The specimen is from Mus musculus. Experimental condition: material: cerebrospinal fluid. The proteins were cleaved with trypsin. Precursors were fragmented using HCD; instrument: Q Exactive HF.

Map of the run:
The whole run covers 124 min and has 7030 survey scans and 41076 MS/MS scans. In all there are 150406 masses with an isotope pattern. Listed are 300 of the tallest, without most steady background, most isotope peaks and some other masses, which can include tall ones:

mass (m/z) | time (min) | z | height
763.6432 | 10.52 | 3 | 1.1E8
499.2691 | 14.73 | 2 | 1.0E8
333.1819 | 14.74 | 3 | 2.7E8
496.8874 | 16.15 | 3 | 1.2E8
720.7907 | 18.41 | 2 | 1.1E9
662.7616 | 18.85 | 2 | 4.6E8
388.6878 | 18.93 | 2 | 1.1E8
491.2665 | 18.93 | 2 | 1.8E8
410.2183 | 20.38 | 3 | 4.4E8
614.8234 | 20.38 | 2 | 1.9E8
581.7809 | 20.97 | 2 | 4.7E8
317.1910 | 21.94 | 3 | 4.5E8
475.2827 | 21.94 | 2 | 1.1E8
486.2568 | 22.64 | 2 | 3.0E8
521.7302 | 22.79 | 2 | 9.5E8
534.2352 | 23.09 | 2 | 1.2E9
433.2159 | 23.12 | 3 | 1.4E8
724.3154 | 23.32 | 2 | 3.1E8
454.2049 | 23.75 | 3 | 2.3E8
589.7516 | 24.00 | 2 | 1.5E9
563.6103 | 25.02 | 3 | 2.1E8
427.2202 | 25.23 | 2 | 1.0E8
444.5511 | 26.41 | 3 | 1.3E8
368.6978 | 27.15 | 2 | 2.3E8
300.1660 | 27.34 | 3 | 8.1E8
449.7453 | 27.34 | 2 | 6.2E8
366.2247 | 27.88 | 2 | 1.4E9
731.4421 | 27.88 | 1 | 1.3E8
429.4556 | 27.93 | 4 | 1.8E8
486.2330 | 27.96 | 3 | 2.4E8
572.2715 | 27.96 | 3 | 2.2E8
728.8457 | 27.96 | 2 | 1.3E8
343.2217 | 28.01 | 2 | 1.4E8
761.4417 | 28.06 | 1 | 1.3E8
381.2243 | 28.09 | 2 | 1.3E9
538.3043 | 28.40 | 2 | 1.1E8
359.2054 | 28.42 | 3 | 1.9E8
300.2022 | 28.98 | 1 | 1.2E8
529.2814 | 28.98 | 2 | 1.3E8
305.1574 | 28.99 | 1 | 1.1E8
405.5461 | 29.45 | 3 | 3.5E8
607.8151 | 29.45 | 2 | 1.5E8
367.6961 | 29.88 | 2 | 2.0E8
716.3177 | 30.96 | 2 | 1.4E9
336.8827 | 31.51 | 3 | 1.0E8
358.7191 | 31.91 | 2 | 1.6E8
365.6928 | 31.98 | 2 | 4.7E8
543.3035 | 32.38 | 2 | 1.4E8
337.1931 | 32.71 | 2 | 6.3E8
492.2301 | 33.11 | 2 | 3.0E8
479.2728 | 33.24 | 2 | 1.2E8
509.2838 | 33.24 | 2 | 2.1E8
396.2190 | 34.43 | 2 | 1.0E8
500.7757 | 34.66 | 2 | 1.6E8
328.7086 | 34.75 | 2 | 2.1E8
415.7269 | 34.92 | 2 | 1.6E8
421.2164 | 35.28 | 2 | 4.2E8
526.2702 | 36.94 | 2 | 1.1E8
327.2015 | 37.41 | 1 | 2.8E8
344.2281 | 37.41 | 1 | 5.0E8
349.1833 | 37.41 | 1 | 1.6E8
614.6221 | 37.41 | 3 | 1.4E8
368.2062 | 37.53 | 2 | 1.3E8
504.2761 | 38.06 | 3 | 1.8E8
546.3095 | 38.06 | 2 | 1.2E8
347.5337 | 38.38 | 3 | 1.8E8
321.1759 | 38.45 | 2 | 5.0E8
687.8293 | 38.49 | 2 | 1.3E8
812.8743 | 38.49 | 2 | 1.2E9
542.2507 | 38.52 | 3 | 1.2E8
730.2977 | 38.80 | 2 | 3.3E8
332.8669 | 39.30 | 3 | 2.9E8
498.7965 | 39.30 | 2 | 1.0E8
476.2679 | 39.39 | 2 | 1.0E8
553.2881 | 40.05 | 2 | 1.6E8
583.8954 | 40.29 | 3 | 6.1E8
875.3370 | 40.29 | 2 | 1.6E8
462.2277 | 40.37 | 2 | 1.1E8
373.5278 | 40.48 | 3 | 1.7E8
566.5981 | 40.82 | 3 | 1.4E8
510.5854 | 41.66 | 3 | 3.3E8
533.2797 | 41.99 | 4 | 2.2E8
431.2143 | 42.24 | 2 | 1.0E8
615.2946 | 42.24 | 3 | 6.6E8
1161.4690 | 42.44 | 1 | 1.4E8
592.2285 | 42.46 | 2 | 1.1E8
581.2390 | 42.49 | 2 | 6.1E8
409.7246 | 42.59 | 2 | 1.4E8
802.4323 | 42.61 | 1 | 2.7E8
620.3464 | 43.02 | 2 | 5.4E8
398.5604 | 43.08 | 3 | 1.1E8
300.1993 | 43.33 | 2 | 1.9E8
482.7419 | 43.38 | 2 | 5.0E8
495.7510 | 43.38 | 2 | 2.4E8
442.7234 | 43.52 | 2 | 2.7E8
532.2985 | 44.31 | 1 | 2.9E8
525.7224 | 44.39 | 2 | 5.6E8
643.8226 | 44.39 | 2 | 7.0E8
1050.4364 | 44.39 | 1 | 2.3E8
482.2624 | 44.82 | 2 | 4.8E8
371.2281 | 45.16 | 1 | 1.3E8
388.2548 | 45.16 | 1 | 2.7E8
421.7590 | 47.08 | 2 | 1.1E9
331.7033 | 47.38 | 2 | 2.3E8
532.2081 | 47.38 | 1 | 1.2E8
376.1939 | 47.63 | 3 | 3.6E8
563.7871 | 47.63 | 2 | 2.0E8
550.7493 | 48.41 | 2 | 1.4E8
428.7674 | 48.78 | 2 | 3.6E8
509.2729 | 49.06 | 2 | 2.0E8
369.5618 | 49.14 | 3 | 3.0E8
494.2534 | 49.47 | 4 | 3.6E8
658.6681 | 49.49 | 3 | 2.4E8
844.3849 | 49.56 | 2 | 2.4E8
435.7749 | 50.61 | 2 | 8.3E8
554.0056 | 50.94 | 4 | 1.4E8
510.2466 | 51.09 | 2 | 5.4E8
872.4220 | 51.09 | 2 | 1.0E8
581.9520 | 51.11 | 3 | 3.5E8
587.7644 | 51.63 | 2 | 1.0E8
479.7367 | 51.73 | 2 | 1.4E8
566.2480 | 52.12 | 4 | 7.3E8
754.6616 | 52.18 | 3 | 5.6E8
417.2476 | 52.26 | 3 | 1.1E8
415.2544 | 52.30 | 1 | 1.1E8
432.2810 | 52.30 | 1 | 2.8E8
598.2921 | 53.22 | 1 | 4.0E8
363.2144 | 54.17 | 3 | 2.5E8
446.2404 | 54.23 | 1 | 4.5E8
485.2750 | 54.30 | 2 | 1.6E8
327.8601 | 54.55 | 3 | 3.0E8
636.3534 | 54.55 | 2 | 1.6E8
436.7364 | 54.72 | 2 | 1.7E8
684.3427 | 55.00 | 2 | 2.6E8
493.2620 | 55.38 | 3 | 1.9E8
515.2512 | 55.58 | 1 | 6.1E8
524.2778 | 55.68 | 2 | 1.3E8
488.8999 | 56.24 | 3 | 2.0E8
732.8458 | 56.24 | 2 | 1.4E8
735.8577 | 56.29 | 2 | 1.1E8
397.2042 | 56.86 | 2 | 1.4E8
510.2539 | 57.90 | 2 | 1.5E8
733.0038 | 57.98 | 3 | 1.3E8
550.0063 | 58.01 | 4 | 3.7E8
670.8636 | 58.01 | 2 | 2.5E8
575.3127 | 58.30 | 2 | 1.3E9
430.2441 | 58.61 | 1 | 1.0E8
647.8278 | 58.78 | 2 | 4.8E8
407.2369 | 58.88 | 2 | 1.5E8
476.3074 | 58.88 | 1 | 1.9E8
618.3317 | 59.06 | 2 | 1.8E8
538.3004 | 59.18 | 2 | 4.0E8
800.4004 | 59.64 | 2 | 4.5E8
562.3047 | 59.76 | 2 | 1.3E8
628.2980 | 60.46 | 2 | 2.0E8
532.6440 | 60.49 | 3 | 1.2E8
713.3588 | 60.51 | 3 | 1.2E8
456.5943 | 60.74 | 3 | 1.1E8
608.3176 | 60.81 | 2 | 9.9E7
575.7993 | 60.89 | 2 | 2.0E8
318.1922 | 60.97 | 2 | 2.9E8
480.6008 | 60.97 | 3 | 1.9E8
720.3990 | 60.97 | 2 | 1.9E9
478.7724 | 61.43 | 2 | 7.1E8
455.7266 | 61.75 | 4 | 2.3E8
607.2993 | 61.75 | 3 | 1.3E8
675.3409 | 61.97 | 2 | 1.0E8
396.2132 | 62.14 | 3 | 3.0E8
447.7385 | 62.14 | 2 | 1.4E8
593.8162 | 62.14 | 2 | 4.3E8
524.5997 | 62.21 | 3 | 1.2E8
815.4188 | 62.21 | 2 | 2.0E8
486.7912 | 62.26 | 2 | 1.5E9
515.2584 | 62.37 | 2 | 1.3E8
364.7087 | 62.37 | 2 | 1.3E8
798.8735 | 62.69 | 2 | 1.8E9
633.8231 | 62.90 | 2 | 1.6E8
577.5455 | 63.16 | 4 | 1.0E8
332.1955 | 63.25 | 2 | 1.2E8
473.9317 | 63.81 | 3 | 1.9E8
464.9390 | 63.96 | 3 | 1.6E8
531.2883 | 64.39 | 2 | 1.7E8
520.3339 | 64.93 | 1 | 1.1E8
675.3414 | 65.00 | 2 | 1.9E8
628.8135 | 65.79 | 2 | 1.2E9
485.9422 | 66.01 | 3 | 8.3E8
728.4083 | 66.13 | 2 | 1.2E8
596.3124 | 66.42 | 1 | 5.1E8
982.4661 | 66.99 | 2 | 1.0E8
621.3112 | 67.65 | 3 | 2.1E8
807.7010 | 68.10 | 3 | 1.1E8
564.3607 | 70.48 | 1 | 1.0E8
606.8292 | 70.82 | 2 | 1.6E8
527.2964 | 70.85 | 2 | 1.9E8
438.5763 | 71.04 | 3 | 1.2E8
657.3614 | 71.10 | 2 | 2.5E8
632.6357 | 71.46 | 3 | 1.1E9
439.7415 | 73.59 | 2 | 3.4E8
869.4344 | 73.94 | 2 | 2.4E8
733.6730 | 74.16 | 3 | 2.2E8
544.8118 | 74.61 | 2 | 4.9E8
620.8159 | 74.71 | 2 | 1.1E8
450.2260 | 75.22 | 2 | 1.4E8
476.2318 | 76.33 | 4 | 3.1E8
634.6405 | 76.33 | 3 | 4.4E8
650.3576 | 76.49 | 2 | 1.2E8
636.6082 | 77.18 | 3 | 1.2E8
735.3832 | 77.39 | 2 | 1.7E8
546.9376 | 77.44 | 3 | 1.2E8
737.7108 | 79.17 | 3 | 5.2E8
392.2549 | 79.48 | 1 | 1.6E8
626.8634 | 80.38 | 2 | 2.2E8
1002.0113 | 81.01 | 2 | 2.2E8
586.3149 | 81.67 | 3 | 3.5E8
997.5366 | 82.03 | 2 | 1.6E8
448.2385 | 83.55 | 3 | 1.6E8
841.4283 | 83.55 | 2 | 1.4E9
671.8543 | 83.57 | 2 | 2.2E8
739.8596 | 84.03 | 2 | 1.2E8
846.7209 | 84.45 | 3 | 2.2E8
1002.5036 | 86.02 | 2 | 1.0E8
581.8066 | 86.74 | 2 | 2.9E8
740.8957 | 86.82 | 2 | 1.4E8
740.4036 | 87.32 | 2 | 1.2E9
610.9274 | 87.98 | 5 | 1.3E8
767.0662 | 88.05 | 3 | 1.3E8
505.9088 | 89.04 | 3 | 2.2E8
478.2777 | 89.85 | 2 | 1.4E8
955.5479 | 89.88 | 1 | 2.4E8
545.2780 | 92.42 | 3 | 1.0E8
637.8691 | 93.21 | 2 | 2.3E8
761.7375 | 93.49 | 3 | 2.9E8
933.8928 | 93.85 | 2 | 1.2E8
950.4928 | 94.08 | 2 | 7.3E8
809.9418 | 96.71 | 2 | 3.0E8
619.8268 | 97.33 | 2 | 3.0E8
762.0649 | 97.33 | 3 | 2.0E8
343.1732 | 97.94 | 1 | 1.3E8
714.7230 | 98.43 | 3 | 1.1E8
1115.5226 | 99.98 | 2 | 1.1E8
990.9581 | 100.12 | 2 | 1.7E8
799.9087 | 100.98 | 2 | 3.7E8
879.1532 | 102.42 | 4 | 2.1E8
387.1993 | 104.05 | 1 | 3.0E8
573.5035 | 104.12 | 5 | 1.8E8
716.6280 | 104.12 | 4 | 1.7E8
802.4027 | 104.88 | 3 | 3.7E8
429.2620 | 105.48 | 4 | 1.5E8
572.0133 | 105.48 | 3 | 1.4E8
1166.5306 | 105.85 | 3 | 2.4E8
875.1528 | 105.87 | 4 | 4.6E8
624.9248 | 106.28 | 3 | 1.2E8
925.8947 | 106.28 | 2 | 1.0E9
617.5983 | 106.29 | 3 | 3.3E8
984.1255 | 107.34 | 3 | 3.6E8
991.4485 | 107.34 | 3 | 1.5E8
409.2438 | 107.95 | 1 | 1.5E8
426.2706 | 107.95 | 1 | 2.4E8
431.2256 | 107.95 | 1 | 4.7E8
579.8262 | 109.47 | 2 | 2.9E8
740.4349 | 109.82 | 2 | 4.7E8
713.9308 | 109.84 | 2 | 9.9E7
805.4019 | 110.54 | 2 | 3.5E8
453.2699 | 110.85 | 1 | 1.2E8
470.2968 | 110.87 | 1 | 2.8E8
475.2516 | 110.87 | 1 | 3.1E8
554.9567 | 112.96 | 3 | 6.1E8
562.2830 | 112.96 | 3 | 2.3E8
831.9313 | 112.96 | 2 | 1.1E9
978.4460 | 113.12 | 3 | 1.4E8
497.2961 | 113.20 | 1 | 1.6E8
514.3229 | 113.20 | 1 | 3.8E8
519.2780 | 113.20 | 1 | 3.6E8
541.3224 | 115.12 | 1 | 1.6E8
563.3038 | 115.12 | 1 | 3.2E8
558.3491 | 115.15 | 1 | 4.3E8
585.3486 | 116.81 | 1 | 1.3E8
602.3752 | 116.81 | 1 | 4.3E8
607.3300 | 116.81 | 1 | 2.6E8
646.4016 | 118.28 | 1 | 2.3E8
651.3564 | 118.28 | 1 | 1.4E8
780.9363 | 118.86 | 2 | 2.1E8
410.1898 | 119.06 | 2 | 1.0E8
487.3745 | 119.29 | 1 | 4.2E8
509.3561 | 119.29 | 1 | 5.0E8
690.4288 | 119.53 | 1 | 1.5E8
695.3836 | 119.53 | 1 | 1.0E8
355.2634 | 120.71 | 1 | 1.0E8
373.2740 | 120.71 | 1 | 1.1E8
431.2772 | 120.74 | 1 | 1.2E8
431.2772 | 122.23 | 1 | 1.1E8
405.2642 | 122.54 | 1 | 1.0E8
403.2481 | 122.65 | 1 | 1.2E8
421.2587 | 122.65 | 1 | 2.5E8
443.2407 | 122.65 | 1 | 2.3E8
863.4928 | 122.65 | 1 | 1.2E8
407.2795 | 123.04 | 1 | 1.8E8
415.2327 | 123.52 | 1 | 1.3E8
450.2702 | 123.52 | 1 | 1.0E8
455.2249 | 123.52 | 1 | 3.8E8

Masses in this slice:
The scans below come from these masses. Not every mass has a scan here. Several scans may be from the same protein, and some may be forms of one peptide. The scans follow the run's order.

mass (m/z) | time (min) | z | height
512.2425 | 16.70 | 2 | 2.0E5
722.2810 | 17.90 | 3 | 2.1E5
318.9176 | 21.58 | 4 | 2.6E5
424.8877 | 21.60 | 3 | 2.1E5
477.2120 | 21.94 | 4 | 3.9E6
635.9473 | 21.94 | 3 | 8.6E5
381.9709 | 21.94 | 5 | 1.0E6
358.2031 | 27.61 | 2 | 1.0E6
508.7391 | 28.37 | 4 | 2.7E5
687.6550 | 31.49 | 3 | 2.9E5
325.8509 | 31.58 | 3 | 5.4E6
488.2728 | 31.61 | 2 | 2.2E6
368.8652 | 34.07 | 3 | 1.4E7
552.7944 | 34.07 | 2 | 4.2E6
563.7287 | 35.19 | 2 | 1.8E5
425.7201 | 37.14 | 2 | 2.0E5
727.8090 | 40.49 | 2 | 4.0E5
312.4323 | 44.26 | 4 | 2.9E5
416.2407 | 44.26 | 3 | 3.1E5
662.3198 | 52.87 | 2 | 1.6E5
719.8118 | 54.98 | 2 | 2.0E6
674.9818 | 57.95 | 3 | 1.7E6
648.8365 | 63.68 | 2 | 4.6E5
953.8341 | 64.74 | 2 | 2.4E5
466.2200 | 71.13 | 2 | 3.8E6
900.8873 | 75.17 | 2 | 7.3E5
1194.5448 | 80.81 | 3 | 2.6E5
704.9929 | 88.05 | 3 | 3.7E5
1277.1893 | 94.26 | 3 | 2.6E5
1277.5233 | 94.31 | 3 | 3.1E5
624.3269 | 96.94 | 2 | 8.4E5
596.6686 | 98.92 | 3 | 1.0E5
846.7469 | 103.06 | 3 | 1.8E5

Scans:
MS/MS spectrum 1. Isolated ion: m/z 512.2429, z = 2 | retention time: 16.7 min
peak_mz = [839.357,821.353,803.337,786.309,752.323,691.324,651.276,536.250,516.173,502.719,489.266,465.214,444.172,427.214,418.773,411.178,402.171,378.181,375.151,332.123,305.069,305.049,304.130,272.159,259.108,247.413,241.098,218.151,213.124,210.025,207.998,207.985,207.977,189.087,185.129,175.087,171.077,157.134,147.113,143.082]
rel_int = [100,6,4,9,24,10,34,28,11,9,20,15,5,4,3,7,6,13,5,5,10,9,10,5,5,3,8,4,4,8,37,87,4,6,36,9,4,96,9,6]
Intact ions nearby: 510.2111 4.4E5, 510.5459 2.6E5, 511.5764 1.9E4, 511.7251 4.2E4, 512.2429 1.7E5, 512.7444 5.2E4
What it could be:
#1 ALSTDASC[Carbamidomethyl]AK | 0.99
Protein: Ephrin type-A receptor 4 (Epha4, Q03137)
Assignments: 839.357 is y8+ | 157.134 is a2+ | 185.129 is b2+ | 651.276 is y6+ | 536.250 is y5+ | 752.323 is y7+ | 465.214 is y4+ | 378.181 is y3+ | 147.113 is y1+ | 411.178 is y8-H2O++ | 821.353 is y8-H2O+ | 189.087 is int(ST) | 375.151 is int(STDA) | 272.159 is b3+ | 218.151 is y2+ | 171.077 is int(ST-H2O)

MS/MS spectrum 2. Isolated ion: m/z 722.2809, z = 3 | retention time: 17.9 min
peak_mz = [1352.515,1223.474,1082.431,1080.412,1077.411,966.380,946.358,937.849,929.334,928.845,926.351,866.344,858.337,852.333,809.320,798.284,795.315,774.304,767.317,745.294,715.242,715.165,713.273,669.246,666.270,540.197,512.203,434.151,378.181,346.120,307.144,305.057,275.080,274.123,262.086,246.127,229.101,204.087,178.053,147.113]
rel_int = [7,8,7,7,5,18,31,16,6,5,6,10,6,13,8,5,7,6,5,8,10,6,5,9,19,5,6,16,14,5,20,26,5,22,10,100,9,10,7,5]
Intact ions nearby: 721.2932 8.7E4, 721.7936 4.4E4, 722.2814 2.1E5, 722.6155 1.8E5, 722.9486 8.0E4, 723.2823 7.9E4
What it could be:
#1 C[Carbamidomethyl]LC[Carbamidomethyl]NAGHEEQNGEC[Carbamidomethyl]QAC[Carbamidomethyl]K | 0.99
Protein: Ephrin type-A receptor 4 (Epha4, Q03137)
Assignments: 246.127 is a2+ | 946.358 is y16++ | 274.123 is b2+ | 307.144 is y2+ | 666.270 is y5+ | 966.380 is y8+ | 937.849 is y16-NH3++ | 434.151 is b3+ | 378.181 is y3+ | 852.333 is y7+ | 866.344 is y15++ | 1223.474 is y10+ | 809.320 is y14++ | 745.294 is y12++ | 1352.515 is y11+ | 795.315 is y6+ | 346.120 is int(C[Carbamidomethyl]NA) | 147.113 is y1+ | 275.080 is int(C[Carbamidomethyl]N) | 1077.411 is y9-NH3+

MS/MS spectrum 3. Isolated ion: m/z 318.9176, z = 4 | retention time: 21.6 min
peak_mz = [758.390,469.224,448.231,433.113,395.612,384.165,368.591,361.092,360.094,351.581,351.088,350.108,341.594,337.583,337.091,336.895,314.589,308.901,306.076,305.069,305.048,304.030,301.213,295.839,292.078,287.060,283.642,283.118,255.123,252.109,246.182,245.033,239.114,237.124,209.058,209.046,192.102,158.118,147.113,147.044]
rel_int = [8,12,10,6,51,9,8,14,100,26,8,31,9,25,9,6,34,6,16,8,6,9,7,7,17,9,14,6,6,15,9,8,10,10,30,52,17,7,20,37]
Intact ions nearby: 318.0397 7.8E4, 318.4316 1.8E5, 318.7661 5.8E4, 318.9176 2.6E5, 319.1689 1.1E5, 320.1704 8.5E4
What it could be:
#1 LYTHNHNFVK | 0.90
Protein: Dipeptidyl peptidase 1 (Ctsc, P97821)
Assignments: 147.113 is y1+ | 448.231 is y7++ | 246.182 is y2+ | 758.390 is y6+

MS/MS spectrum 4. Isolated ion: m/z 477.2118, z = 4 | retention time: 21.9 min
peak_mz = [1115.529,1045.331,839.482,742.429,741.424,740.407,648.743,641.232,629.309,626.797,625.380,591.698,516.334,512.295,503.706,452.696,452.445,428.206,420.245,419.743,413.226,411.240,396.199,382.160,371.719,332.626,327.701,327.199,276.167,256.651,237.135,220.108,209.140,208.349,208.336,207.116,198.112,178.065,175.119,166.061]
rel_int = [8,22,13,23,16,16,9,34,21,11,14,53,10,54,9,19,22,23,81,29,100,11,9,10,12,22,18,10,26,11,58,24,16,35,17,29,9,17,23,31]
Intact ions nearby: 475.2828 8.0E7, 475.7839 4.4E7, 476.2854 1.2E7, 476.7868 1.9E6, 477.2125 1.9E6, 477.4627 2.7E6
What it could be:
#1 VHC[Carbamidomethyl]C[Carbamidomethyl]PHGASC[Carbamidomethyl]DLVHTR | 0.99
Protein: Progranulin (Grn, P28798)
Assignments: 413.226 is y3+ | 237.135 is b2+ | 512.295 is y4+ | 641.232 is b11++ | 207.116 is y3++ | 276.167 is y2+ | 175.119 is y1+ | 452.445 is y15++++ | 452.696 is y15++++ 13C | 740.407 is y6+ | 209.140 is a2+ | 625.380 is y5+ | 626.797 is y11++ | 256.651 is y4++ | 198.112 is y3-H2O++ | 396.199 is y3-NH3+ | 503.706 is b9++ | 1115.529 is y10+

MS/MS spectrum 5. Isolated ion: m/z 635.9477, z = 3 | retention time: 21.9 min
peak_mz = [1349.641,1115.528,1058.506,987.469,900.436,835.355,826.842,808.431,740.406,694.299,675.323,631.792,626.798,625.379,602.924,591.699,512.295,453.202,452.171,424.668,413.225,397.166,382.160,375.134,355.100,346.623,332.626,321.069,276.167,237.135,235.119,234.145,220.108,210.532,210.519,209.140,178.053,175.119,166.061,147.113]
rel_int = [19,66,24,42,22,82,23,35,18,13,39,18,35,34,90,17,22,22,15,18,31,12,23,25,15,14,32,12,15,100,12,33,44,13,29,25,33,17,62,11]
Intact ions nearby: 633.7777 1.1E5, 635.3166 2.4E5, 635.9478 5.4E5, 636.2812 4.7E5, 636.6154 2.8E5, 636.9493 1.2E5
The same neutral mass as scan 4, at another charge and at about the same time. The peaks in common include scan 4's y1+, y2+, y3+, y4+, y5+, y6+, y10+ and y11++.
What it could be:
#1 VHC[Carbamidomethyl]C[Carbamidomethyl]PHGASC[Carbamidomethyl]DLVHTR | 0.99
Protein: Progranulin (Grn, P28798)
Assignments: 237.135 is b2+ | 602.924 is y15+++ | 835.355 is y14++ | 1115.528 is y10+ | 987.469 is y8+ | 675.323 is y12++ | 626.798 is y11++ | 625.379 is y5+ | 413.225 is y3+ | 209.140 is a2+ | 1058.506 is y9+ | 826.842 is y14-NH3++ | 900.436 is y7+ | 512.295 is y4+ | 1349.641 is y12+ | 424.668 is b7++ | 740.406 is y6+ | 175.119 is y1+ | 452.171 is int(C[Carbamidomethyl]PHG) | 276.167 is y2+ | 235.119 is int(PH) | 397.166 is b3+ | 321.069 is int(C[Carbamidomethyl]C[Carbamidomethyl])

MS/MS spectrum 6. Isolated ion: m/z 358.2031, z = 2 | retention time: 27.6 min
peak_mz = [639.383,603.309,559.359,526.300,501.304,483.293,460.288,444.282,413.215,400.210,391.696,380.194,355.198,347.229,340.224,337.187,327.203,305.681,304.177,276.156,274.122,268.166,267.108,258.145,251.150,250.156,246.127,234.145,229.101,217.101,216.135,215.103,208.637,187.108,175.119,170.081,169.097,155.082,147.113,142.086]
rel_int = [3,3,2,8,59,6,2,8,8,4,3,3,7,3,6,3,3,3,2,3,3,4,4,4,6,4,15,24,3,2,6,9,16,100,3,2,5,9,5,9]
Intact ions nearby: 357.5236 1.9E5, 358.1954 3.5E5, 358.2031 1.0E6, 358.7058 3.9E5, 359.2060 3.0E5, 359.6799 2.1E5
What it could be:
#1 DVGPLSK | 0.99
Protein: Ephrin type-A receptor 4 (Epha4, Q03137) (or a close relative)
Assignments: 187.108 is a2+ | 501.304 is y5+ | 234.145 is y2+ | 155.082 is int(GP) | 215.103 is b2+ | 444.282 is y4+ | 355.198 is int(GPLS) | 483.293 is y5-H2O+ | 216.135 is y2-H2O+ | 147.113 is y1+ | 268.166 is int(GPL) | 347.229 is y3+

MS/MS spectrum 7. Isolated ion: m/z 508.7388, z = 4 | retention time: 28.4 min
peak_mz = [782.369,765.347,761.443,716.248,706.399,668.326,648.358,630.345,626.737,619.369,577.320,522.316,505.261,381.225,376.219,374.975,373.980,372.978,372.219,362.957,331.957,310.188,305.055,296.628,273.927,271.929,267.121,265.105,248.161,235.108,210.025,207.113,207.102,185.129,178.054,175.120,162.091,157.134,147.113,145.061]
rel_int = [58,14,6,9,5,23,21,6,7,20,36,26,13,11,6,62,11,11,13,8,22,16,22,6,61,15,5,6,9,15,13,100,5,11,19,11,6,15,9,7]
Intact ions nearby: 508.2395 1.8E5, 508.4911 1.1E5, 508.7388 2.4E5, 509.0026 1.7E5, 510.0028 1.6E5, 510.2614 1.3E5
What it could be:
#1 SGGTPAGHN[Deamidated]DVDESSPPLHR isolated at M+1 | 0.40
#2 SGGTPAGHNDVDESSPPLHR isolated at M+2 | 0.40
Protein: Transmembrane protein 132D (Tmem132d, Q76HP3)
Assignments for the first candidate: 522.316 is y4+ | 619.369 is y5+ | 310.188 is y5++ | 175.120 is y1+ | 145.061 is b2+ | 706.399 is y6+

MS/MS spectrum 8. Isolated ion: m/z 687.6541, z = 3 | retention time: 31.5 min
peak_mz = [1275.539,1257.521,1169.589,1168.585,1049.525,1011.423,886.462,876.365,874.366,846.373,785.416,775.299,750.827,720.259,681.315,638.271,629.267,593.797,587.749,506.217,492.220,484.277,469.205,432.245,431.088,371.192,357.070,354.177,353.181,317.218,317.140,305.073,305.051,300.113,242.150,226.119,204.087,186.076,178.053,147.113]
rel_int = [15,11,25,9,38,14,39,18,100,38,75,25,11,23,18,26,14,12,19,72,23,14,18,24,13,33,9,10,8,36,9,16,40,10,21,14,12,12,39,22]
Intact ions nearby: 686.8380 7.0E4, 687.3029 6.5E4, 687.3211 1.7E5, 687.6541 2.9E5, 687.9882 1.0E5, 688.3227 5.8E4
What it could be:
#1 C[Carbamidomethyl]RPC[Carbamidomethyl]GSGVHYTPQQN[Deamidated]GLK isolated at M+1 | 0.90
Protein: Ephrin type-A receptor 4 (Epha4, Q03137)
Assignments: 874.366 is b8+ | 785.416 is y7+ | 506.217 is b9++ | 886.462 is y8+ | 846.373 is a8+ | 1049.525 is y9+ | 317.218 is y3+ | 638.271 is b11++ | 775.299 is b7+ | 1169.589 is y10-H2O+ 13C | 432.245 is y4+ | 147.113 is y1+ | 587.749 is b10++ | 681.315 is p-H2O+++ | 469.205 is int(PQQN[Deamidated]) | 1275.539 is b11+ | 1011.423 is b9+ | 226.119 is int(PQ) | 629.267 is b11-H2O++ | 593.797 is y10++ | 1257.521 is b11-H2O+ | 750.827 is b13++ | 300.113 is b2-NH3+ | 354.177 is int(PQQ) | 1168.585 is y10-H2O+ | 317.140 is b2+

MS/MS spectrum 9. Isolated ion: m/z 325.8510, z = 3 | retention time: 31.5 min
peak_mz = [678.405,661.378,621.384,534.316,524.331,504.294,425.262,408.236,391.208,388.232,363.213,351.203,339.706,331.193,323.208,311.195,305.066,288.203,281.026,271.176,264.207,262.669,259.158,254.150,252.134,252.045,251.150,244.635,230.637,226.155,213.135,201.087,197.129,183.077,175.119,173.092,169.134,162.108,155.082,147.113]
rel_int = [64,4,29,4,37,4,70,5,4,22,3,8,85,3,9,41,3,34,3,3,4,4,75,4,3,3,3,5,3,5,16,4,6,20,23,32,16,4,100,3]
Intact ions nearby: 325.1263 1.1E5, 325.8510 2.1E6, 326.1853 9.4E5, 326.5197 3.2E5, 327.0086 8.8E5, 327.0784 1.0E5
What it could be:
#1 EAPGPVHLR | 0.99
Protein: P-selectin glycoprotein ligand 1 (Selplg, Q62170)
Assignments: 155.082 is int(PG) | 339.706 is y6++ | 259.158 is y7+++ | 425.262 is y3+ | 678.405 is y6+ | 311.195 is y5++ | 524.331 is y4+ | 288.203 is y2+ | 173.092 is a2+ | 621.384 is y5+ | 175.119 is y1+ | 388.232 is y7++ | 183.077 is b2-H2O+ | 169.134 is int(PV-CO) | 213.135 is y3++ | 351.203 is int(PGPV) | 197.129 is int(PV) | 408.236 is y3-NH3+ | 262.669 is y4++ | 201.087 is b2+ | 391.208 is int(GPVH) | 661.378 is y6-NH3+ | 254.150 is int(GPV) | 252.134 is int(PGP) | 331.193 is y6-NH3++ | 271.176 is y2-NH3+ | 251.150 is int(HL)

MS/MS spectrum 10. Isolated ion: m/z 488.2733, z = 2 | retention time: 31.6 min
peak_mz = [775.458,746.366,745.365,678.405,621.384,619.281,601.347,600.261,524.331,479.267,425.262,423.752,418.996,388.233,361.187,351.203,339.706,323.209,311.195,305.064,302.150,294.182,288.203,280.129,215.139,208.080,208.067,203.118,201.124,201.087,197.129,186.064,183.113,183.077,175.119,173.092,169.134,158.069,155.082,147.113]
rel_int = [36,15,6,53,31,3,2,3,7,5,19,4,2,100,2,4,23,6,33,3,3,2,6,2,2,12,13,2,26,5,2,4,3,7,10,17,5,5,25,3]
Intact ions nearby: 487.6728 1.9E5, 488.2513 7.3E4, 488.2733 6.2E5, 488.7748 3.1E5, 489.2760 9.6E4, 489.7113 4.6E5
The same neutral mass as scan 9, at another charge and at about the same time. Recurring here: that scan's y2+, y3+, y4+, y5+, y5++, y6+, y6++ and y7++.
What it could be:
#1 EAPGPVHLR | 0.99
Protein: P-selectin glycoprotein ligand 1 (Selplg, Q62170)
Assignments: 388.233 is y7++ | 678.405 is y6+ | 775.458 is y7+ | 311.195 is y5++ | 621.384 is y5+ | 155.082 is int(PG) | 339.706 is y6++ | 425.262 is y3+ | 173.092 is a2+ | 175.119 is y1+ | 183.077 is b2-H2O+ | 524.331 is y4+ | 288.203 is y2+ | 479.267 is p-H2O++ | 201.087 is b2+ | 169.134 is int(PV-CO) | 423.752 is y8++ | 351.203 is int(PGPV) | 280.129 is b3-H2O+ | 197.129 is int(PV) | 601.347 is int(PGPVHL)

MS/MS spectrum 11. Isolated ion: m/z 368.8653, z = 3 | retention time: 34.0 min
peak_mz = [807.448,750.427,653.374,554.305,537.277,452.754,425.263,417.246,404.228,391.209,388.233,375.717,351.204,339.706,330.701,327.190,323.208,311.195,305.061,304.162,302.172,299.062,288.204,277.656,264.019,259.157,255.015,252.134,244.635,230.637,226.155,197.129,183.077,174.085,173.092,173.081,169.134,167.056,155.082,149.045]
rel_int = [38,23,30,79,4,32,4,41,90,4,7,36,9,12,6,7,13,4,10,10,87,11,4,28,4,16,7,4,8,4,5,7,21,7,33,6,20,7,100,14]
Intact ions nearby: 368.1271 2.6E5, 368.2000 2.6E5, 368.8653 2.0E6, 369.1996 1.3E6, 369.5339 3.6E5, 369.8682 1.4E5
Compared with scan 10, the neutral mass is about 129.04 Da heavier. Moved by the same mass: that scan's y1+ to 304.162 (y2+ here), y2+ to 417.246 (y3+ here), y3+ to 554.305 (y4+ here), y4+ to 653.374 (y5+ here), y5+ to 750.427 (y6+ here).
What it could be:
#1 EAPGPVHLRE | 0.99
Protein: P-selectin glycoprotein ligand 1 (Selplg, Q62170)
Assignments: 155.082 is int(PG) | 404.228 is y7++ | 302.172 is y8+++ | 554.305 is y4+ | 417.246 is y3+ | 807.448 is y7+ | 375.717 is y6++ | 173.092 is a2+ | 452.754 is y8++ | 653.374 is y5+ | 277.656 is y4++ | 750.427 is y6+ | 183.077 is b2-H2O+ | 169.134 is int(PV-CO) | 304.162 is y2+ | 351.204 is int(PGPV) | 197.129 is int(PV) | 327.190 is y5++ | 391.209 is int(GPVH) | 252.134 is int(PGP) | 537.277 is y4-NH3+

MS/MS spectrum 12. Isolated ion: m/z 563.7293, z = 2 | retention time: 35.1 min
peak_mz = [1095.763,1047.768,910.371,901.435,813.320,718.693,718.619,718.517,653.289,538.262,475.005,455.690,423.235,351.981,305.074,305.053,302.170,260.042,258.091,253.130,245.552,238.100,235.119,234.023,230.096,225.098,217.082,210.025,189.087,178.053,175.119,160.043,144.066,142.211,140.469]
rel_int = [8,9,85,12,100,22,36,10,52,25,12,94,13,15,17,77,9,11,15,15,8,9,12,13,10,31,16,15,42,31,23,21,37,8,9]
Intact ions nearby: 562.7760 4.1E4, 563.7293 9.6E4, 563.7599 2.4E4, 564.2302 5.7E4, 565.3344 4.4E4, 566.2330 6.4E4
What it could be:
#1 DTPC[Carbamidomethyl]DDFTR | 0.99
Protein: Progranulin (Grn, P28798)
Assignments: 813.320 is y6+ | 455.690 is y7++ | 910.371 is y7+ | 653.289 is y5+ | 189.087 is a2+ | 538.262 is y4+ | 175.119 is y1+ | 217.082 is b2+ | 258.091 is int(PC[Carbamidomethyl]) | 423.235 is y3+ | 230.096 is int(PC[Carbamidomethyl]-CO)

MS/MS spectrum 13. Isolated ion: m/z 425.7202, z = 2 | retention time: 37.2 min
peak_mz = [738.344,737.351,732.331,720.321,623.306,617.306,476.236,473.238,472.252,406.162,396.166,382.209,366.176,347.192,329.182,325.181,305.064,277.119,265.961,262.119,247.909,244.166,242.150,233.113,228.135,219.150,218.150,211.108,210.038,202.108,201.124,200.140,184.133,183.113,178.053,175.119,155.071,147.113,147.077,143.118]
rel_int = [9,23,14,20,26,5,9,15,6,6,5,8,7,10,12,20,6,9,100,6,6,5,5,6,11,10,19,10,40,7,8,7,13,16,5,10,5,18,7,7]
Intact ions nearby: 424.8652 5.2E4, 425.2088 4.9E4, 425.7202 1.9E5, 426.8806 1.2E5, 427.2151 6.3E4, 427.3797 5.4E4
What it could be:
#1 LNFEEAK | 0.99
Protein: Layilin (Layn, Q8C351)
Assignments: 623.306 is y5+ | 737.351 is y6+ | 720.321 is y6-NH3+ | 218.150 is y2+ | 147.113 is y1+ | 329.182 is y3-H2O+ | 228.135 is b2+ | 347.192 is y3+ | 211.108 is b2-NH3+ | 476.236 is y4+ | 201.124 is y2-NH3+ | 200.140 is a2+ | 406.162 is int(FEE)

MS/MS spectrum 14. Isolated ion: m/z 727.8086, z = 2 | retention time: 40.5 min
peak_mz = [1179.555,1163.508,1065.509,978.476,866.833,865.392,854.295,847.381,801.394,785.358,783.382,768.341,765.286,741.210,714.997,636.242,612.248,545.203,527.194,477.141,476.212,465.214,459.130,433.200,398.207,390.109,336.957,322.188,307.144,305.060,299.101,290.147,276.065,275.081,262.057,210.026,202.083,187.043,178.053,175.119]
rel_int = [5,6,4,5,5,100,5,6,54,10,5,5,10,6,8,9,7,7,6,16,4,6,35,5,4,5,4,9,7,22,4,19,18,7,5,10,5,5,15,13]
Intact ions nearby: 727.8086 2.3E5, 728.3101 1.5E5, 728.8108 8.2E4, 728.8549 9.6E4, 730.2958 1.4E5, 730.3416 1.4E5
What it could be:
#1 DC[Carbamidomethyl]NSLPGVM[Oxidation]GTC[Carbamidomethyl]K | 0.99
Protein: Ephrin type-A receptor 4 (Epha4, Q03137)
Assignments: 865.392 is y8+ | 801.394 is y8-CH4SO+ | 459.130 is b4-H2O+ | 276.065 is b2+ | 477.141 is b4+ | 612.248 is y5+ | 275.081 is int(C[Carbamidomethyl]N) | 307.144 is y2+ | 465.214 is y4+ | 847.381 is y8-H2O+ | 390.109 is b3+ | 1179.555 is y11+ | 768.341 is y7+ | 978.476 is y9+ | 433.200 is y8++ | 202.083 is int(NS) | 1065.509 is y10+

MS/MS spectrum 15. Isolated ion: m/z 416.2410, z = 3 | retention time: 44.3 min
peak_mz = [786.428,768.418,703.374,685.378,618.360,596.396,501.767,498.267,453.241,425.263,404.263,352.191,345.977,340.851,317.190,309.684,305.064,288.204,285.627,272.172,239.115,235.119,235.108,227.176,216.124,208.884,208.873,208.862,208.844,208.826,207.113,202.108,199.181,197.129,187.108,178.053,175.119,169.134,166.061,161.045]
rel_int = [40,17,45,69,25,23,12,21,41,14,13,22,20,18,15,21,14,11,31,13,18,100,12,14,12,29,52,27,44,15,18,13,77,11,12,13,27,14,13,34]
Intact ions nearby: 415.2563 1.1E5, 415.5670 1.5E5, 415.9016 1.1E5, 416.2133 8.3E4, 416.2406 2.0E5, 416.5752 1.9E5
What it could be:
#1 LLPHTPYHIR | 0.99
Protein: Tyrosine-protein kinase receptor UFO (Axl, Q00993)
Assignments: 199.181 is a2+ | 685.378 is y5+ | 453.241 is y7-H2O++ | 786.428 is y6+ | 175.119 is y1+ | 340.851 is y8+++ | 768.418 is y6-H2O+ | 227.176 is b2+ | 425.263 is y3+ | 501.767 is y8-H2O++ | 288.204 is y2+

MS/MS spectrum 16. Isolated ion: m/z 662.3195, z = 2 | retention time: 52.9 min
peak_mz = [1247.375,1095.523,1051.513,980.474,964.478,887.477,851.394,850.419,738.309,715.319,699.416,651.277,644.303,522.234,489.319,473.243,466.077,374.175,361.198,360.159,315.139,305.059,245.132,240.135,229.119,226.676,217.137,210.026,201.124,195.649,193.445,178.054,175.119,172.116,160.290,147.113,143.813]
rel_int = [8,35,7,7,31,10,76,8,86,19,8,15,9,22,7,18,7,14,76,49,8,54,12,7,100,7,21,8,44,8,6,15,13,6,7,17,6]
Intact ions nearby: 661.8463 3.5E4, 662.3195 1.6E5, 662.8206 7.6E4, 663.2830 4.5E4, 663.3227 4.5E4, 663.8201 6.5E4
What it could be:
#1 VEMLISESC[Carbamidomethyl]QK | 0.99
Protein: Transmembrane protein 132D (Tmem132d, Q76HP3)
Assignments: 229.119 is b2+ | 738.309 is y6+ | 851.394 is y7+ | 360.159 is b3+ | 201.124 is a2+ | 1095.523 is y9+ | 964.478 is y8+ | 522.234 is y4+ | 217.137 is int(ML-CO) | 473.243 is b4+ | 147.113 is y1+ | 651.277 is y5+ | 374.175 is int(EML) | 245.132 is int(ML)

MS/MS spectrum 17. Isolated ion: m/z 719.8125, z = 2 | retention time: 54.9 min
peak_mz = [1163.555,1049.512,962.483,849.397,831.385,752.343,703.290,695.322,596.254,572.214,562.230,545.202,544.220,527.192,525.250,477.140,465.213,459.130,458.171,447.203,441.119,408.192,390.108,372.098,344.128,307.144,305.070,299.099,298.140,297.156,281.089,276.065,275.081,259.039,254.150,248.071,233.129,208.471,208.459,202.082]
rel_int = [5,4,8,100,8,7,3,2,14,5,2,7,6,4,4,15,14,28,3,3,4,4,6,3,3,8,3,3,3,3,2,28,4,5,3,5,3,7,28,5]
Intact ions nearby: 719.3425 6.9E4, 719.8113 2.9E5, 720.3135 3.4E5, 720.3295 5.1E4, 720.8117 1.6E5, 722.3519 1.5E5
Relative to scan 14, the neutral mass is about 15.99 Da lighter. Shared peaks include that scan's b2+, b3+, b4+, y2+ and y4+. Shifted by that mass: that scan's y5+ to 596.254, y7+ to 752.343, y8+ to 849.397, y9+ to 962.483, y10+ to 1049.512.
What it could be:
#1 DC[Carbamidomethyl]NSLPGVMGTC[Carbamidomethyl]K | 0.99
Protein: Ephrin type-A receptor 4 (Epha4, Q03137)
Assignments: 849.397 is y8+ | 276.065 is b2+ | 459.130 is b4-H2O+ | 477.140 is b4+ | 596.254 is y5+ | 465.213 is y4+ | 831.385 is y8-H2O+ | 962.483 is y9+ | 307.144 is y2+ | 752.343 is y7+ | 390.108 is b3+ | 572.214 is b5-H2O+ | 248.071 is a2+ | 1163.555 is y11+ | 202.082 is int(NS) | 275.081 is int(C[Carbamidomethyl]N) | 1049.512 is y10+ | 408.192 is y3+ | 447.203 is y4-H2O+ | 254.150 is int(PGV) | 372.098 is b3-H2O+ | 695.322 is y6+

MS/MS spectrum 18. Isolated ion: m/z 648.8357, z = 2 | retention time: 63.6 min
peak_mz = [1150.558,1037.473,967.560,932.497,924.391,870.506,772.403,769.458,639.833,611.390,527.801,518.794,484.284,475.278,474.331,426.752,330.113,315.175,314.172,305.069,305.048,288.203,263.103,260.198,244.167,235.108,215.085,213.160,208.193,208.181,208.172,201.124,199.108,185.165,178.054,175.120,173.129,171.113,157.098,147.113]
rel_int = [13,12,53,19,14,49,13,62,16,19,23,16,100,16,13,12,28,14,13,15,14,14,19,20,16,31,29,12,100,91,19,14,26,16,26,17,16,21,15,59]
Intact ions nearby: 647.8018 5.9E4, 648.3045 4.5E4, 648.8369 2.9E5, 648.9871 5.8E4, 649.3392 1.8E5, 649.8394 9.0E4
What it could be:
#1 C[Pyro-carbamidomethyl]VSPTGTHTLLK | 0.75
Protein: Progranulin (Grn, P28798), if the peptide is right
Assignments: 484.284 is y9++ | 769.458 is y7+ | 147.113 is y1+ | 967.560 is y9+ | 870.506 is y8+ | 215.085 is a2+ | 330.113 is b3+ | 199.108 is int(PT) | 527.801 is y10++ | 171.113 is int(PT-CO) | 260.198 is y2+ | 611.390 is y5+ | 518.794 is y10-H2O++ | 475.278 is y9-H2O++ | 639.833 is p-H2O++ | 924.391 is b9+ | 1150.558 is b11+ | 474.331 is y4+ | 1037.473 is b10+ | 426.752 is y8-H2O++

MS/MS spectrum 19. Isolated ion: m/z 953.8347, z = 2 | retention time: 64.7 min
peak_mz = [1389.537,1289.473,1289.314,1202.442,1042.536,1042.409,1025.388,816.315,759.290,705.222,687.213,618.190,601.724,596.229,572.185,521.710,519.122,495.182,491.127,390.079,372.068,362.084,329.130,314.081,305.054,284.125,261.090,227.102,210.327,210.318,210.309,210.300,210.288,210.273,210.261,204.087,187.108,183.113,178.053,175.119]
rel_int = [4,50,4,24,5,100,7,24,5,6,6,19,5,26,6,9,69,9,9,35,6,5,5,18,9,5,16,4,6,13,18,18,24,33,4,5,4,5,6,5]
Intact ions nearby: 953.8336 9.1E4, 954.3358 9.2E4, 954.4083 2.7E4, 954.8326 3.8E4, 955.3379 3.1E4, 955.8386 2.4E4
What it could be:
#1 C[Pyro-carbamidomethyl]DMEVSC[Carbamidomethyl]PEGYTC[Carbamidomethyl]C[Carbamidomethyl]R | 0.70
Protein: Progranulin (Grn, P28798), if the peptide is right
Assignments: 1042.409 is y8+ | 519.122 is b4+ | 1289.473 is y10+ | 390.079 is b3+ | 596.229 is y4+ | 816.315 is y6+ | 1202.442 is y9+ | 618.190 is b5+ | 261.090 is int(ME) | 521.710 is y8++ | 491.127 is a4+ | 495.182 is y3+ | 1025.388 is y8-NH3+ | 372.068 is b3-H2O+ | 705.222 is b6+ | 687.213 is b6-H2O+ | 601.724 is y9++ | 284.125 is int(PEG) | 759.290 is y5+ | 362.084 is a3+ | 175.119 is y1+ | 227.102 is int(PE) | 187.108 is int(VS)

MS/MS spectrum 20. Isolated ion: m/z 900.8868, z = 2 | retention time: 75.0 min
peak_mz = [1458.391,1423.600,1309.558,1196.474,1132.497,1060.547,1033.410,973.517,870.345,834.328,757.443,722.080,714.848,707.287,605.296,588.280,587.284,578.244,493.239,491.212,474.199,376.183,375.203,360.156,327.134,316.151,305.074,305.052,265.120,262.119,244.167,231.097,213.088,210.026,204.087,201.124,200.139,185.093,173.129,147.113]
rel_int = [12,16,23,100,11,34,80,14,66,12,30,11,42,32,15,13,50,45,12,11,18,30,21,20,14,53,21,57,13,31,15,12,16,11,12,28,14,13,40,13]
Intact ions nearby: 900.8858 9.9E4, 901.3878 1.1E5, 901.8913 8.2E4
What it could be:
#1 ETFNLYYYESDNDK | 0.99
Protein: Ephrin type-A receptor 4 (Epha4, Q03137)
Assignments: 1196.474 is y9+ | 1033.410 is y8+ | 870.345 is y7+ | 587.284 is b5-H2O+ | 578.244 is y5+ | 707.287 is y6+ | 262.119 is int(FN) | 376.183 is y3+ | 1309.558 is y10+ | 375.203 is int(FNL) | 360.156 is b3-H2O+ | 474.199 is b4-H2O+ | 213.088 is b2-H2O+ | 1423.600 is y11+ | 605.296 is b5+ | 327.134 is int(YY) | 147.113 is y1+ | 231.097 is b2+ | 491.212 is y4+

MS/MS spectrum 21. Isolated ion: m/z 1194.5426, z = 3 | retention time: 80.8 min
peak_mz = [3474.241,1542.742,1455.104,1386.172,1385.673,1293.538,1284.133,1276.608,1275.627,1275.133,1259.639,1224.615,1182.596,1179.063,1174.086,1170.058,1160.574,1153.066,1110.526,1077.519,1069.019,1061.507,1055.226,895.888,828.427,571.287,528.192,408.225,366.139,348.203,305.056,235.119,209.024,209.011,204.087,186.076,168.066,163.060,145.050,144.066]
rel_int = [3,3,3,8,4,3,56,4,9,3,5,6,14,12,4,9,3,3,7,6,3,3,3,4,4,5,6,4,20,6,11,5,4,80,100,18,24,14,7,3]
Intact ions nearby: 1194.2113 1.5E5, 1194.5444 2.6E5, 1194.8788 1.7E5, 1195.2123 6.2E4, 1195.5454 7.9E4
What it could be:
#1 LPHPWSGTGQVVYN[Glycan:HexNAc2Hex5]GSIYFNK isolated at M+1 | 0.90
Protein: Noelin (Olfm1, O88998)
Assignments: 204.087 is oxonium HexNAc | 1284.133 is Y1++ | 168.066 is oxonium HexNAc-2H2O | 366.139 is oxonium HexHexNAc | 186.076 is oxonium HexNAc-H2O | 1182.596 is Y0++ | 1386.172 is Y2++ 13C | 528.192 is oxonium Hex2HexNAc | 348.203 is b3+ | 1077.519 is y19++ | 235.119 is int(PH) | 571.287 is y4+ | 1259.639 is b12+ | 828.427 is y7+ | 408.225 is y3+ | 1385.673 is Y2++ | 1160.574 is b11+ | 144.066 is oxonium HexNAc fragment | 1061.507 is b10+ | 1069.019 is y19-NH3++

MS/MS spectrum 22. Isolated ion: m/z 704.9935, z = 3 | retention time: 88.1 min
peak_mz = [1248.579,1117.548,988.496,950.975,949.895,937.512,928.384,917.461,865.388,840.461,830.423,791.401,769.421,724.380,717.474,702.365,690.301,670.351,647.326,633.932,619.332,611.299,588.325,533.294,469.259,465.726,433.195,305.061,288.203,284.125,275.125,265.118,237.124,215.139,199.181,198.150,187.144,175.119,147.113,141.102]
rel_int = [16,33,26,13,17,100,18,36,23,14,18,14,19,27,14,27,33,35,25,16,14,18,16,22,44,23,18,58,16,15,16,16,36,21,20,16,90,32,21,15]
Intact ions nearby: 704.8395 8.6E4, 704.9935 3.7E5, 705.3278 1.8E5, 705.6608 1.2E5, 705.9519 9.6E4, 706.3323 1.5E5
What it could be:
#1 TYQVC[Carbamidomethyl]NVMEASQNNWLR | 0.99
Protein: Ephrin type-A receptor 4 (Epha4, Q03137)
Assignments: 237.124 is a2+ | 917.461 is y7+ | 1117.548 is y9+ | 175.119 is y1+ | 702.365 is y5+ | 988.496 is y8+ | 865.388 is b7+ | 830.423 is y6+ | 265.118 is b2+ | 1248.579 is y10+ | 288.203 is y2+ | 588.325 is y4+

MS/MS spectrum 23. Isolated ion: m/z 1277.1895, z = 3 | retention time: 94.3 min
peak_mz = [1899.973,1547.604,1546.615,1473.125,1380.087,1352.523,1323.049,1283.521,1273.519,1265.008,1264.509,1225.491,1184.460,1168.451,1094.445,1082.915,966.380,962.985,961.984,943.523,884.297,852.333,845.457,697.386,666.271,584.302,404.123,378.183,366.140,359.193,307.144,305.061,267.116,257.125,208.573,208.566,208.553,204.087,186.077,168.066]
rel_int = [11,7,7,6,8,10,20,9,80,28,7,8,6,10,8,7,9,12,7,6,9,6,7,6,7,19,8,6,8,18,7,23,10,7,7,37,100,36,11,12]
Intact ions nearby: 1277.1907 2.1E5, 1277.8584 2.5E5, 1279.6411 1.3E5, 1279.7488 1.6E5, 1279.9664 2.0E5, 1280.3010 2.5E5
What it could be:
#1 MYC[Carbamidomethyl]GADGEWLVPIGNC[Carbamidomethyl]LC[Carbamidomethyl]NAGHEEQNGEC[Carbamidomethyl]QAC[Carbamidomethyl]K isolated at M+2 | 0.90
Protein: Ephrin type-A receptor 4 (Epha4, Q03137)
Assignments: 1273.519 is y22++ | 1265.008 is y22-NH3++ | 1323.049 is y23++ | 267.116 is a2+ | 1168.451 is y20++ | 1352.523 is y11+ | 884.297 is b8+ | 966.380 is y8+ | 1094.445 is y9+ | 404.123 is int(C[Carbamidomethyl]GAD) | 1264.509 is b11-H2O+ | 1082.915 is y18++ | 307.144 is y2+ | 666.271 is y5+ | 1546.615 is y13+ | 852.333 is y7+ | 378.183 is y3+

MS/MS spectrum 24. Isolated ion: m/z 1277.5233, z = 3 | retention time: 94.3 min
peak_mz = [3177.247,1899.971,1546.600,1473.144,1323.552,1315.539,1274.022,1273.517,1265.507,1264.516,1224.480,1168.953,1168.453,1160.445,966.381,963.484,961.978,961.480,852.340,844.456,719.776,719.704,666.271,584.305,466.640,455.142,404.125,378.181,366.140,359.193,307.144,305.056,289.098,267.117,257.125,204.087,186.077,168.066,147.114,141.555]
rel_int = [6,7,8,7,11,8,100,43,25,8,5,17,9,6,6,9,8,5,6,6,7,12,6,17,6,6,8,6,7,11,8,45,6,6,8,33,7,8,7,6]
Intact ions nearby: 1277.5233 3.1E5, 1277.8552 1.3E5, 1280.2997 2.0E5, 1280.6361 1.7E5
What it could be:
#1 MYC[Carbamidomethyl]GADGEWLVPIGN[Deamidated]C[Carbamidomethyl]LC[Carbamidomethyl]NAGHEEQNGEC[Carbamidomethyl]QAC[Carbamidomethyl]K isolated at M+2 | 0.35
#2 MYC[Carbamidomethyl]GADGEWLVPIGNC[Carbamidomethyl]LC[Carbamidomethyl]N[Deamidated]AGHEEQNGEC[Carbamidomethyl]QAC[Carbamidomethyl]K isolated at M+2 | 0.35
#3 MYC[Carbamidomethyl]GADGEWLVPIGNC[Carbamidomethyl]LC[Carbamidomethyl]NAGHEEQNGEC[Carbamidomethyl]QAC[Carbamidomethyl]K isolated at M+3 | 0.10
Protein: Ephrin type-A receptor 4 (Epha4, Q03137)
Assignments for the first candidate: 1274.022 is y22++ | 1265.507 is y22-NH3++ | 1168.953 is y20++ | 1323.552 is y23++ | 404.125 is int(C[Carbamidomethyl]GAD) | 307.144 is y2+ | 1264.516 is b11-H2O+ | 1546.600 is y13+ | 1473.144 is y25++ | 147.114 is y1+ | 267.117 is a2+ | 455.142 is b3+ | 966.381 is y8+ | 666.271 is y5+ | 378.181 is y3+ | 1160.445 is y20-NH3++ | 852.340 is y7+ | 289.098 is int(C[Carbamidomethyl]Q)

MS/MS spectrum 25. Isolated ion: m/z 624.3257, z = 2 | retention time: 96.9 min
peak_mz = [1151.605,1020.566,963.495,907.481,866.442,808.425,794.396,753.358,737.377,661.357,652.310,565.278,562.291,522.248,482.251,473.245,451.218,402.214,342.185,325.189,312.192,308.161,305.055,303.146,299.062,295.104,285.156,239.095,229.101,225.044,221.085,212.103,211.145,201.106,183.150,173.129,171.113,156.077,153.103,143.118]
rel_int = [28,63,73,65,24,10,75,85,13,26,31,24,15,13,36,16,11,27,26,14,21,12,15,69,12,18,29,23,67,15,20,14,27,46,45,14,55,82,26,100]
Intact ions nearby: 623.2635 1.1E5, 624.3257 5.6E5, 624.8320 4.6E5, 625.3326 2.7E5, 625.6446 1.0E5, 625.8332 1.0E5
What it could be:
#1 GLNPLTSYVFH | 0.99
Protein: Ephrin type-A receptor 4 (Epha4, Q03137)
Assignments: 143.118 is a2+ | 753.358 is y6+ | 156.077 is y1+ | 963.495 is y8+ | 303.146 is y2+ | 171.113 is b2+ | 183.150 is int(PL-CO) | 482.251 is y8++ | 652.310 is y5+ | 285.156 is b3+ | 402.214 is y3+ | 211.145 is int(PL) | 153.103 is b2-H2O+ | 661.357 is int(PLTSYV) | 866.442 is y7+ | 565.278 is y4+ | 312.192 is int(PLT) | 473.245 is y8-H2O++ | 562.291 is int(PLTSY) | 325.189 is int(LNP) | 212.103 is int(NP) | 451.218 is int(TSYV)

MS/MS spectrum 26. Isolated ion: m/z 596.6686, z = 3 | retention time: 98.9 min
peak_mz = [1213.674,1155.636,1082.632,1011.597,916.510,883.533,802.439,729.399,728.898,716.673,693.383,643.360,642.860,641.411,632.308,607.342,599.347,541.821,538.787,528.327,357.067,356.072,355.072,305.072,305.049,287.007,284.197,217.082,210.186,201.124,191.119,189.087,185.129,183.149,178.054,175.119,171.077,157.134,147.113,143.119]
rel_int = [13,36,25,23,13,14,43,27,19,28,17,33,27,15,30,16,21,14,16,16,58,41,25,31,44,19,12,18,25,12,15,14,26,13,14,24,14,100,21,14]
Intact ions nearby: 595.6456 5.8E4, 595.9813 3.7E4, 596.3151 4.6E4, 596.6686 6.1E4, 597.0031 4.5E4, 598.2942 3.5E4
What it could be:
#1 AIFATAMAQELLQRPK | 0.99
Protein: Transmembrane protein 132D (Tmem132d, Q76HP3)
Assignments: 157.134 is a2+ | 802.439 is y14++ | 643.360 is y11++ 13C | 729.399 is y13++ 13C | 642.860 is y11++ | 185.129 is b2+ | 1082.632 is y9+ | 1011.597 is y8+ | 147.113 is y1+ | 728.898 is y13++ | 693.383 is y12++ | 528.327 is y4+ | 607.342 is y10++ | 641.411 is y5+ | 541.821 is y9++ | 883.533 is y7+ | 1213.674 is y10+

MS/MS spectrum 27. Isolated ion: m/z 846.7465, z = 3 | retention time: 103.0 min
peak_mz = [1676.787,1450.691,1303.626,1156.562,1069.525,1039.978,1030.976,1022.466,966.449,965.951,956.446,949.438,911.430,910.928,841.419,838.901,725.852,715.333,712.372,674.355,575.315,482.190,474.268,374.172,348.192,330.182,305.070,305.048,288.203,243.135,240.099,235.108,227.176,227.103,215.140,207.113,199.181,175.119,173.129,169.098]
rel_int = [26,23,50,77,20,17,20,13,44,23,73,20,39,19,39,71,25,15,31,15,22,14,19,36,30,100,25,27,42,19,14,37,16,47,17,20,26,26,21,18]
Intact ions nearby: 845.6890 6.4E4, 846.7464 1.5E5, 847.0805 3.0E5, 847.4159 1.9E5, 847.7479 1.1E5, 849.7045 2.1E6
What it could be:
#1 FSILEQGSPEFFSIDEHTGEIR | 0.99
Protein: Cadherin-15 (Cdh15, P33146)
Assignments: 330.182 is b3-H2O+ | 1156.562 is y10+ | 956.446 is y8+ | 838.901 is y14++ | 1303.626 is y11+ | 227.103 is int(PE) | 966.449 is y17-NH3++ | 288.203 is y2+ | 841.419 is y7+ | 911.430 is y16++ 13C | 235.108 is b2+ | 374.172 is int(PEF) | 712.372 is y6+ | 348.192 is b3+ | 1676.787 is y14+ | 175.119 is y1+ | 199.181 is int(IL-CO) | 725.852 is y12++ | 1450.691 is y12+ | 965.951 is y17-H2O++ | 575.315 is y5+ | 1069.525 is y9+ | 207.113 is a2+ | 910.928 is y16++ | 474.268 is y4+ | 243.135 is int(LE) | 215.140 is int(LE-CO) | 227.176 is int(IL)

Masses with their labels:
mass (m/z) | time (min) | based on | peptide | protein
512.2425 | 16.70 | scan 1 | ALSTDASC[Carbamidomethyl]AK | Epha4
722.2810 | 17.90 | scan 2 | C[Carbamidomethyl]LC[Carbamidomethyl]NAGHEEQNGEC[Carbamidomethyl]QAC[Carbamidomethyl]K | Epha4
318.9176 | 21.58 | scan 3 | LYTHNHNFVK | Ctsc
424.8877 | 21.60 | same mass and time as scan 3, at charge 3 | LYTHNHNFVK | Ctsc
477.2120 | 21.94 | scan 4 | VHC[Carbamidomethyl]C[Carbamidomethyl]PHGASC[Carbamidomethyl]DLVHTR | Grn
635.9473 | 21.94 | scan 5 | VHC[Carbamidomethyl]C[Carbamidomethyl]PHGASC[Carbamidomethyl]DLVHTR | Grn
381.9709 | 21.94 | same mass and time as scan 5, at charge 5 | VHC[Carbamidomethyl]C[Carbamidomethyl]PHGASC[Carbamidomethyl]DLVHTR | Grn
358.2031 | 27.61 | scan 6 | DVGPLSK | Epha4 (or a close relative)
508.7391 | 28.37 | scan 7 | SGGTPAGHN[Deamidated]DVDESSPPLHR isolated at M+1 (uncertain) | Tmem132d
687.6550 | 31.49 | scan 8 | C[Carbamidomethyl]RPC[Carbamidomethyl]GSGVHYTPQQN[Deamidated]GLK isolated at M+1 | Epha4
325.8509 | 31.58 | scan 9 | EAPGPVHLR | Selplg
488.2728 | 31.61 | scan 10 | EAPGPVHLR | Selplg
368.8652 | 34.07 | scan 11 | EAPGPVHLRE | Selplg
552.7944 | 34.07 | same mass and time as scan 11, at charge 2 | EAPGPVHLRE | Selplg
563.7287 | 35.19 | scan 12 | DTPC[Carbamidomethyl]DDFTR | Grn
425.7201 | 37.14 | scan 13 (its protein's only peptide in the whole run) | LNFEEAK | Layn (rests on one peptide)
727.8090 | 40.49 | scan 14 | DC[Carbamidomethyl]NSLPGVM[Oxidation]GTC[Carbamidomethyl]K | Epha4
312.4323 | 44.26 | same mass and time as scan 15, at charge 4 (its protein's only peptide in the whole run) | LLPHTPYHIR | Axl (rests on one peptide)
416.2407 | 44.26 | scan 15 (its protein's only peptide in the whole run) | LLPHTPYHIR | Axl (rests on one peptide)
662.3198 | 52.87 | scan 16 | VEMLISESC[Carbamidomethyl]QK | Tmem132d
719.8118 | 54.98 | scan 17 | DC[Carbamidomethyl]NSLPGVMGTC[Carbamidomethyl]K | Epha4
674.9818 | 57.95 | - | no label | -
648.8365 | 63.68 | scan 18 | C[Pyro-carbamidomethyl]VSPTGTHTLLK (uncertain) | Grn, if the peptide is right
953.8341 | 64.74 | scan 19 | C[Pyro-carbamidomethyl]DMEVSC[Carbamidomethyl]PEGYTC[Carbamidomethyl]C[Carbamidomethyl]R (uncertain) | Grn, if the peptide is right
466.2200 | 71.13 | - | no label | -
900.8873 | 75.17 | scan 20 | ETFNLYYYESDNDK | Epha4
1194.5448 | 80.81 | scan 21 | LPHPWSGTGQVVYN[Glycan:HexNAc2Hex5]GSIYFNK isolated at M+1 | Olfm1
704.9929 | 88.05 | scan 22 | TYQVC[Carbamidomethyl]NVMEASQNNWLR | Epha4
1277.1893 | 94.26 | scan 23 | MYC[Carbamidomethyl]GADGEWLVPIGNC[Carbamidomethyl]LC[Carbamidomethyl]NAGHEEQNGEC[Carbamidomethyl]QAC[Carbamidomethyl]K isolated at M+2 | Epha4
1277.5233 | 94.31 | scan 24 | MYC[Carbamidomethyl]GADGEWLVPIGN[Deamidated]C[Carbamidomethyl]LC[Carbamidomethyl]NAGHEEQNGEC[Carbamidomethyl]QAC[Carbamidomethyl]K isolated at M+2 (uncertain) | Epha4
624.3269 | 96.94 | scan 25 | GLNPLTSYVFH | Epha4
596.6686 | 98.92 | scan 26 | AIFATAMAQELLQRPK | Tmem132d
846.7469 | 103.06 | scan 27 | FSILEQGSPEFFSIDEHTGEIR | Cdh15

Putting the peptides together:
- Scans 1, 2, 6, 8, 14, 17, 20, 22, 23, 24 and 25: 9 peptides of Ephrin type-A receptor 4 (Epha4, Q03137). These scans cover residues 69-85, 107-133, 172-178, 245-277, 283-292, 377-394 and 502-512 of its 986 residues. 1 of the peptides could also come from a close relative.
- Scans 4, 5 and 12: 2 peptides of Progranulin (Grn, P28798). These scans cover residues 161-176 and 361-369 of its 589 residues. Scans 18 and 19 may belong here too.
- Scans 7, 16 and 26: 3 peptides of Transmembrane protein 132D (Tmem132d, Q76HP3). These scans cover residues 246-265, 688-703 and 768-778 of its 1097 residues.
- Scans 9, 10 and 11: 2 peptides of P-selectin glycoprotein ligand 1 (Selplg, Q62170). These scans cover residues 30-39 of its 397 residues.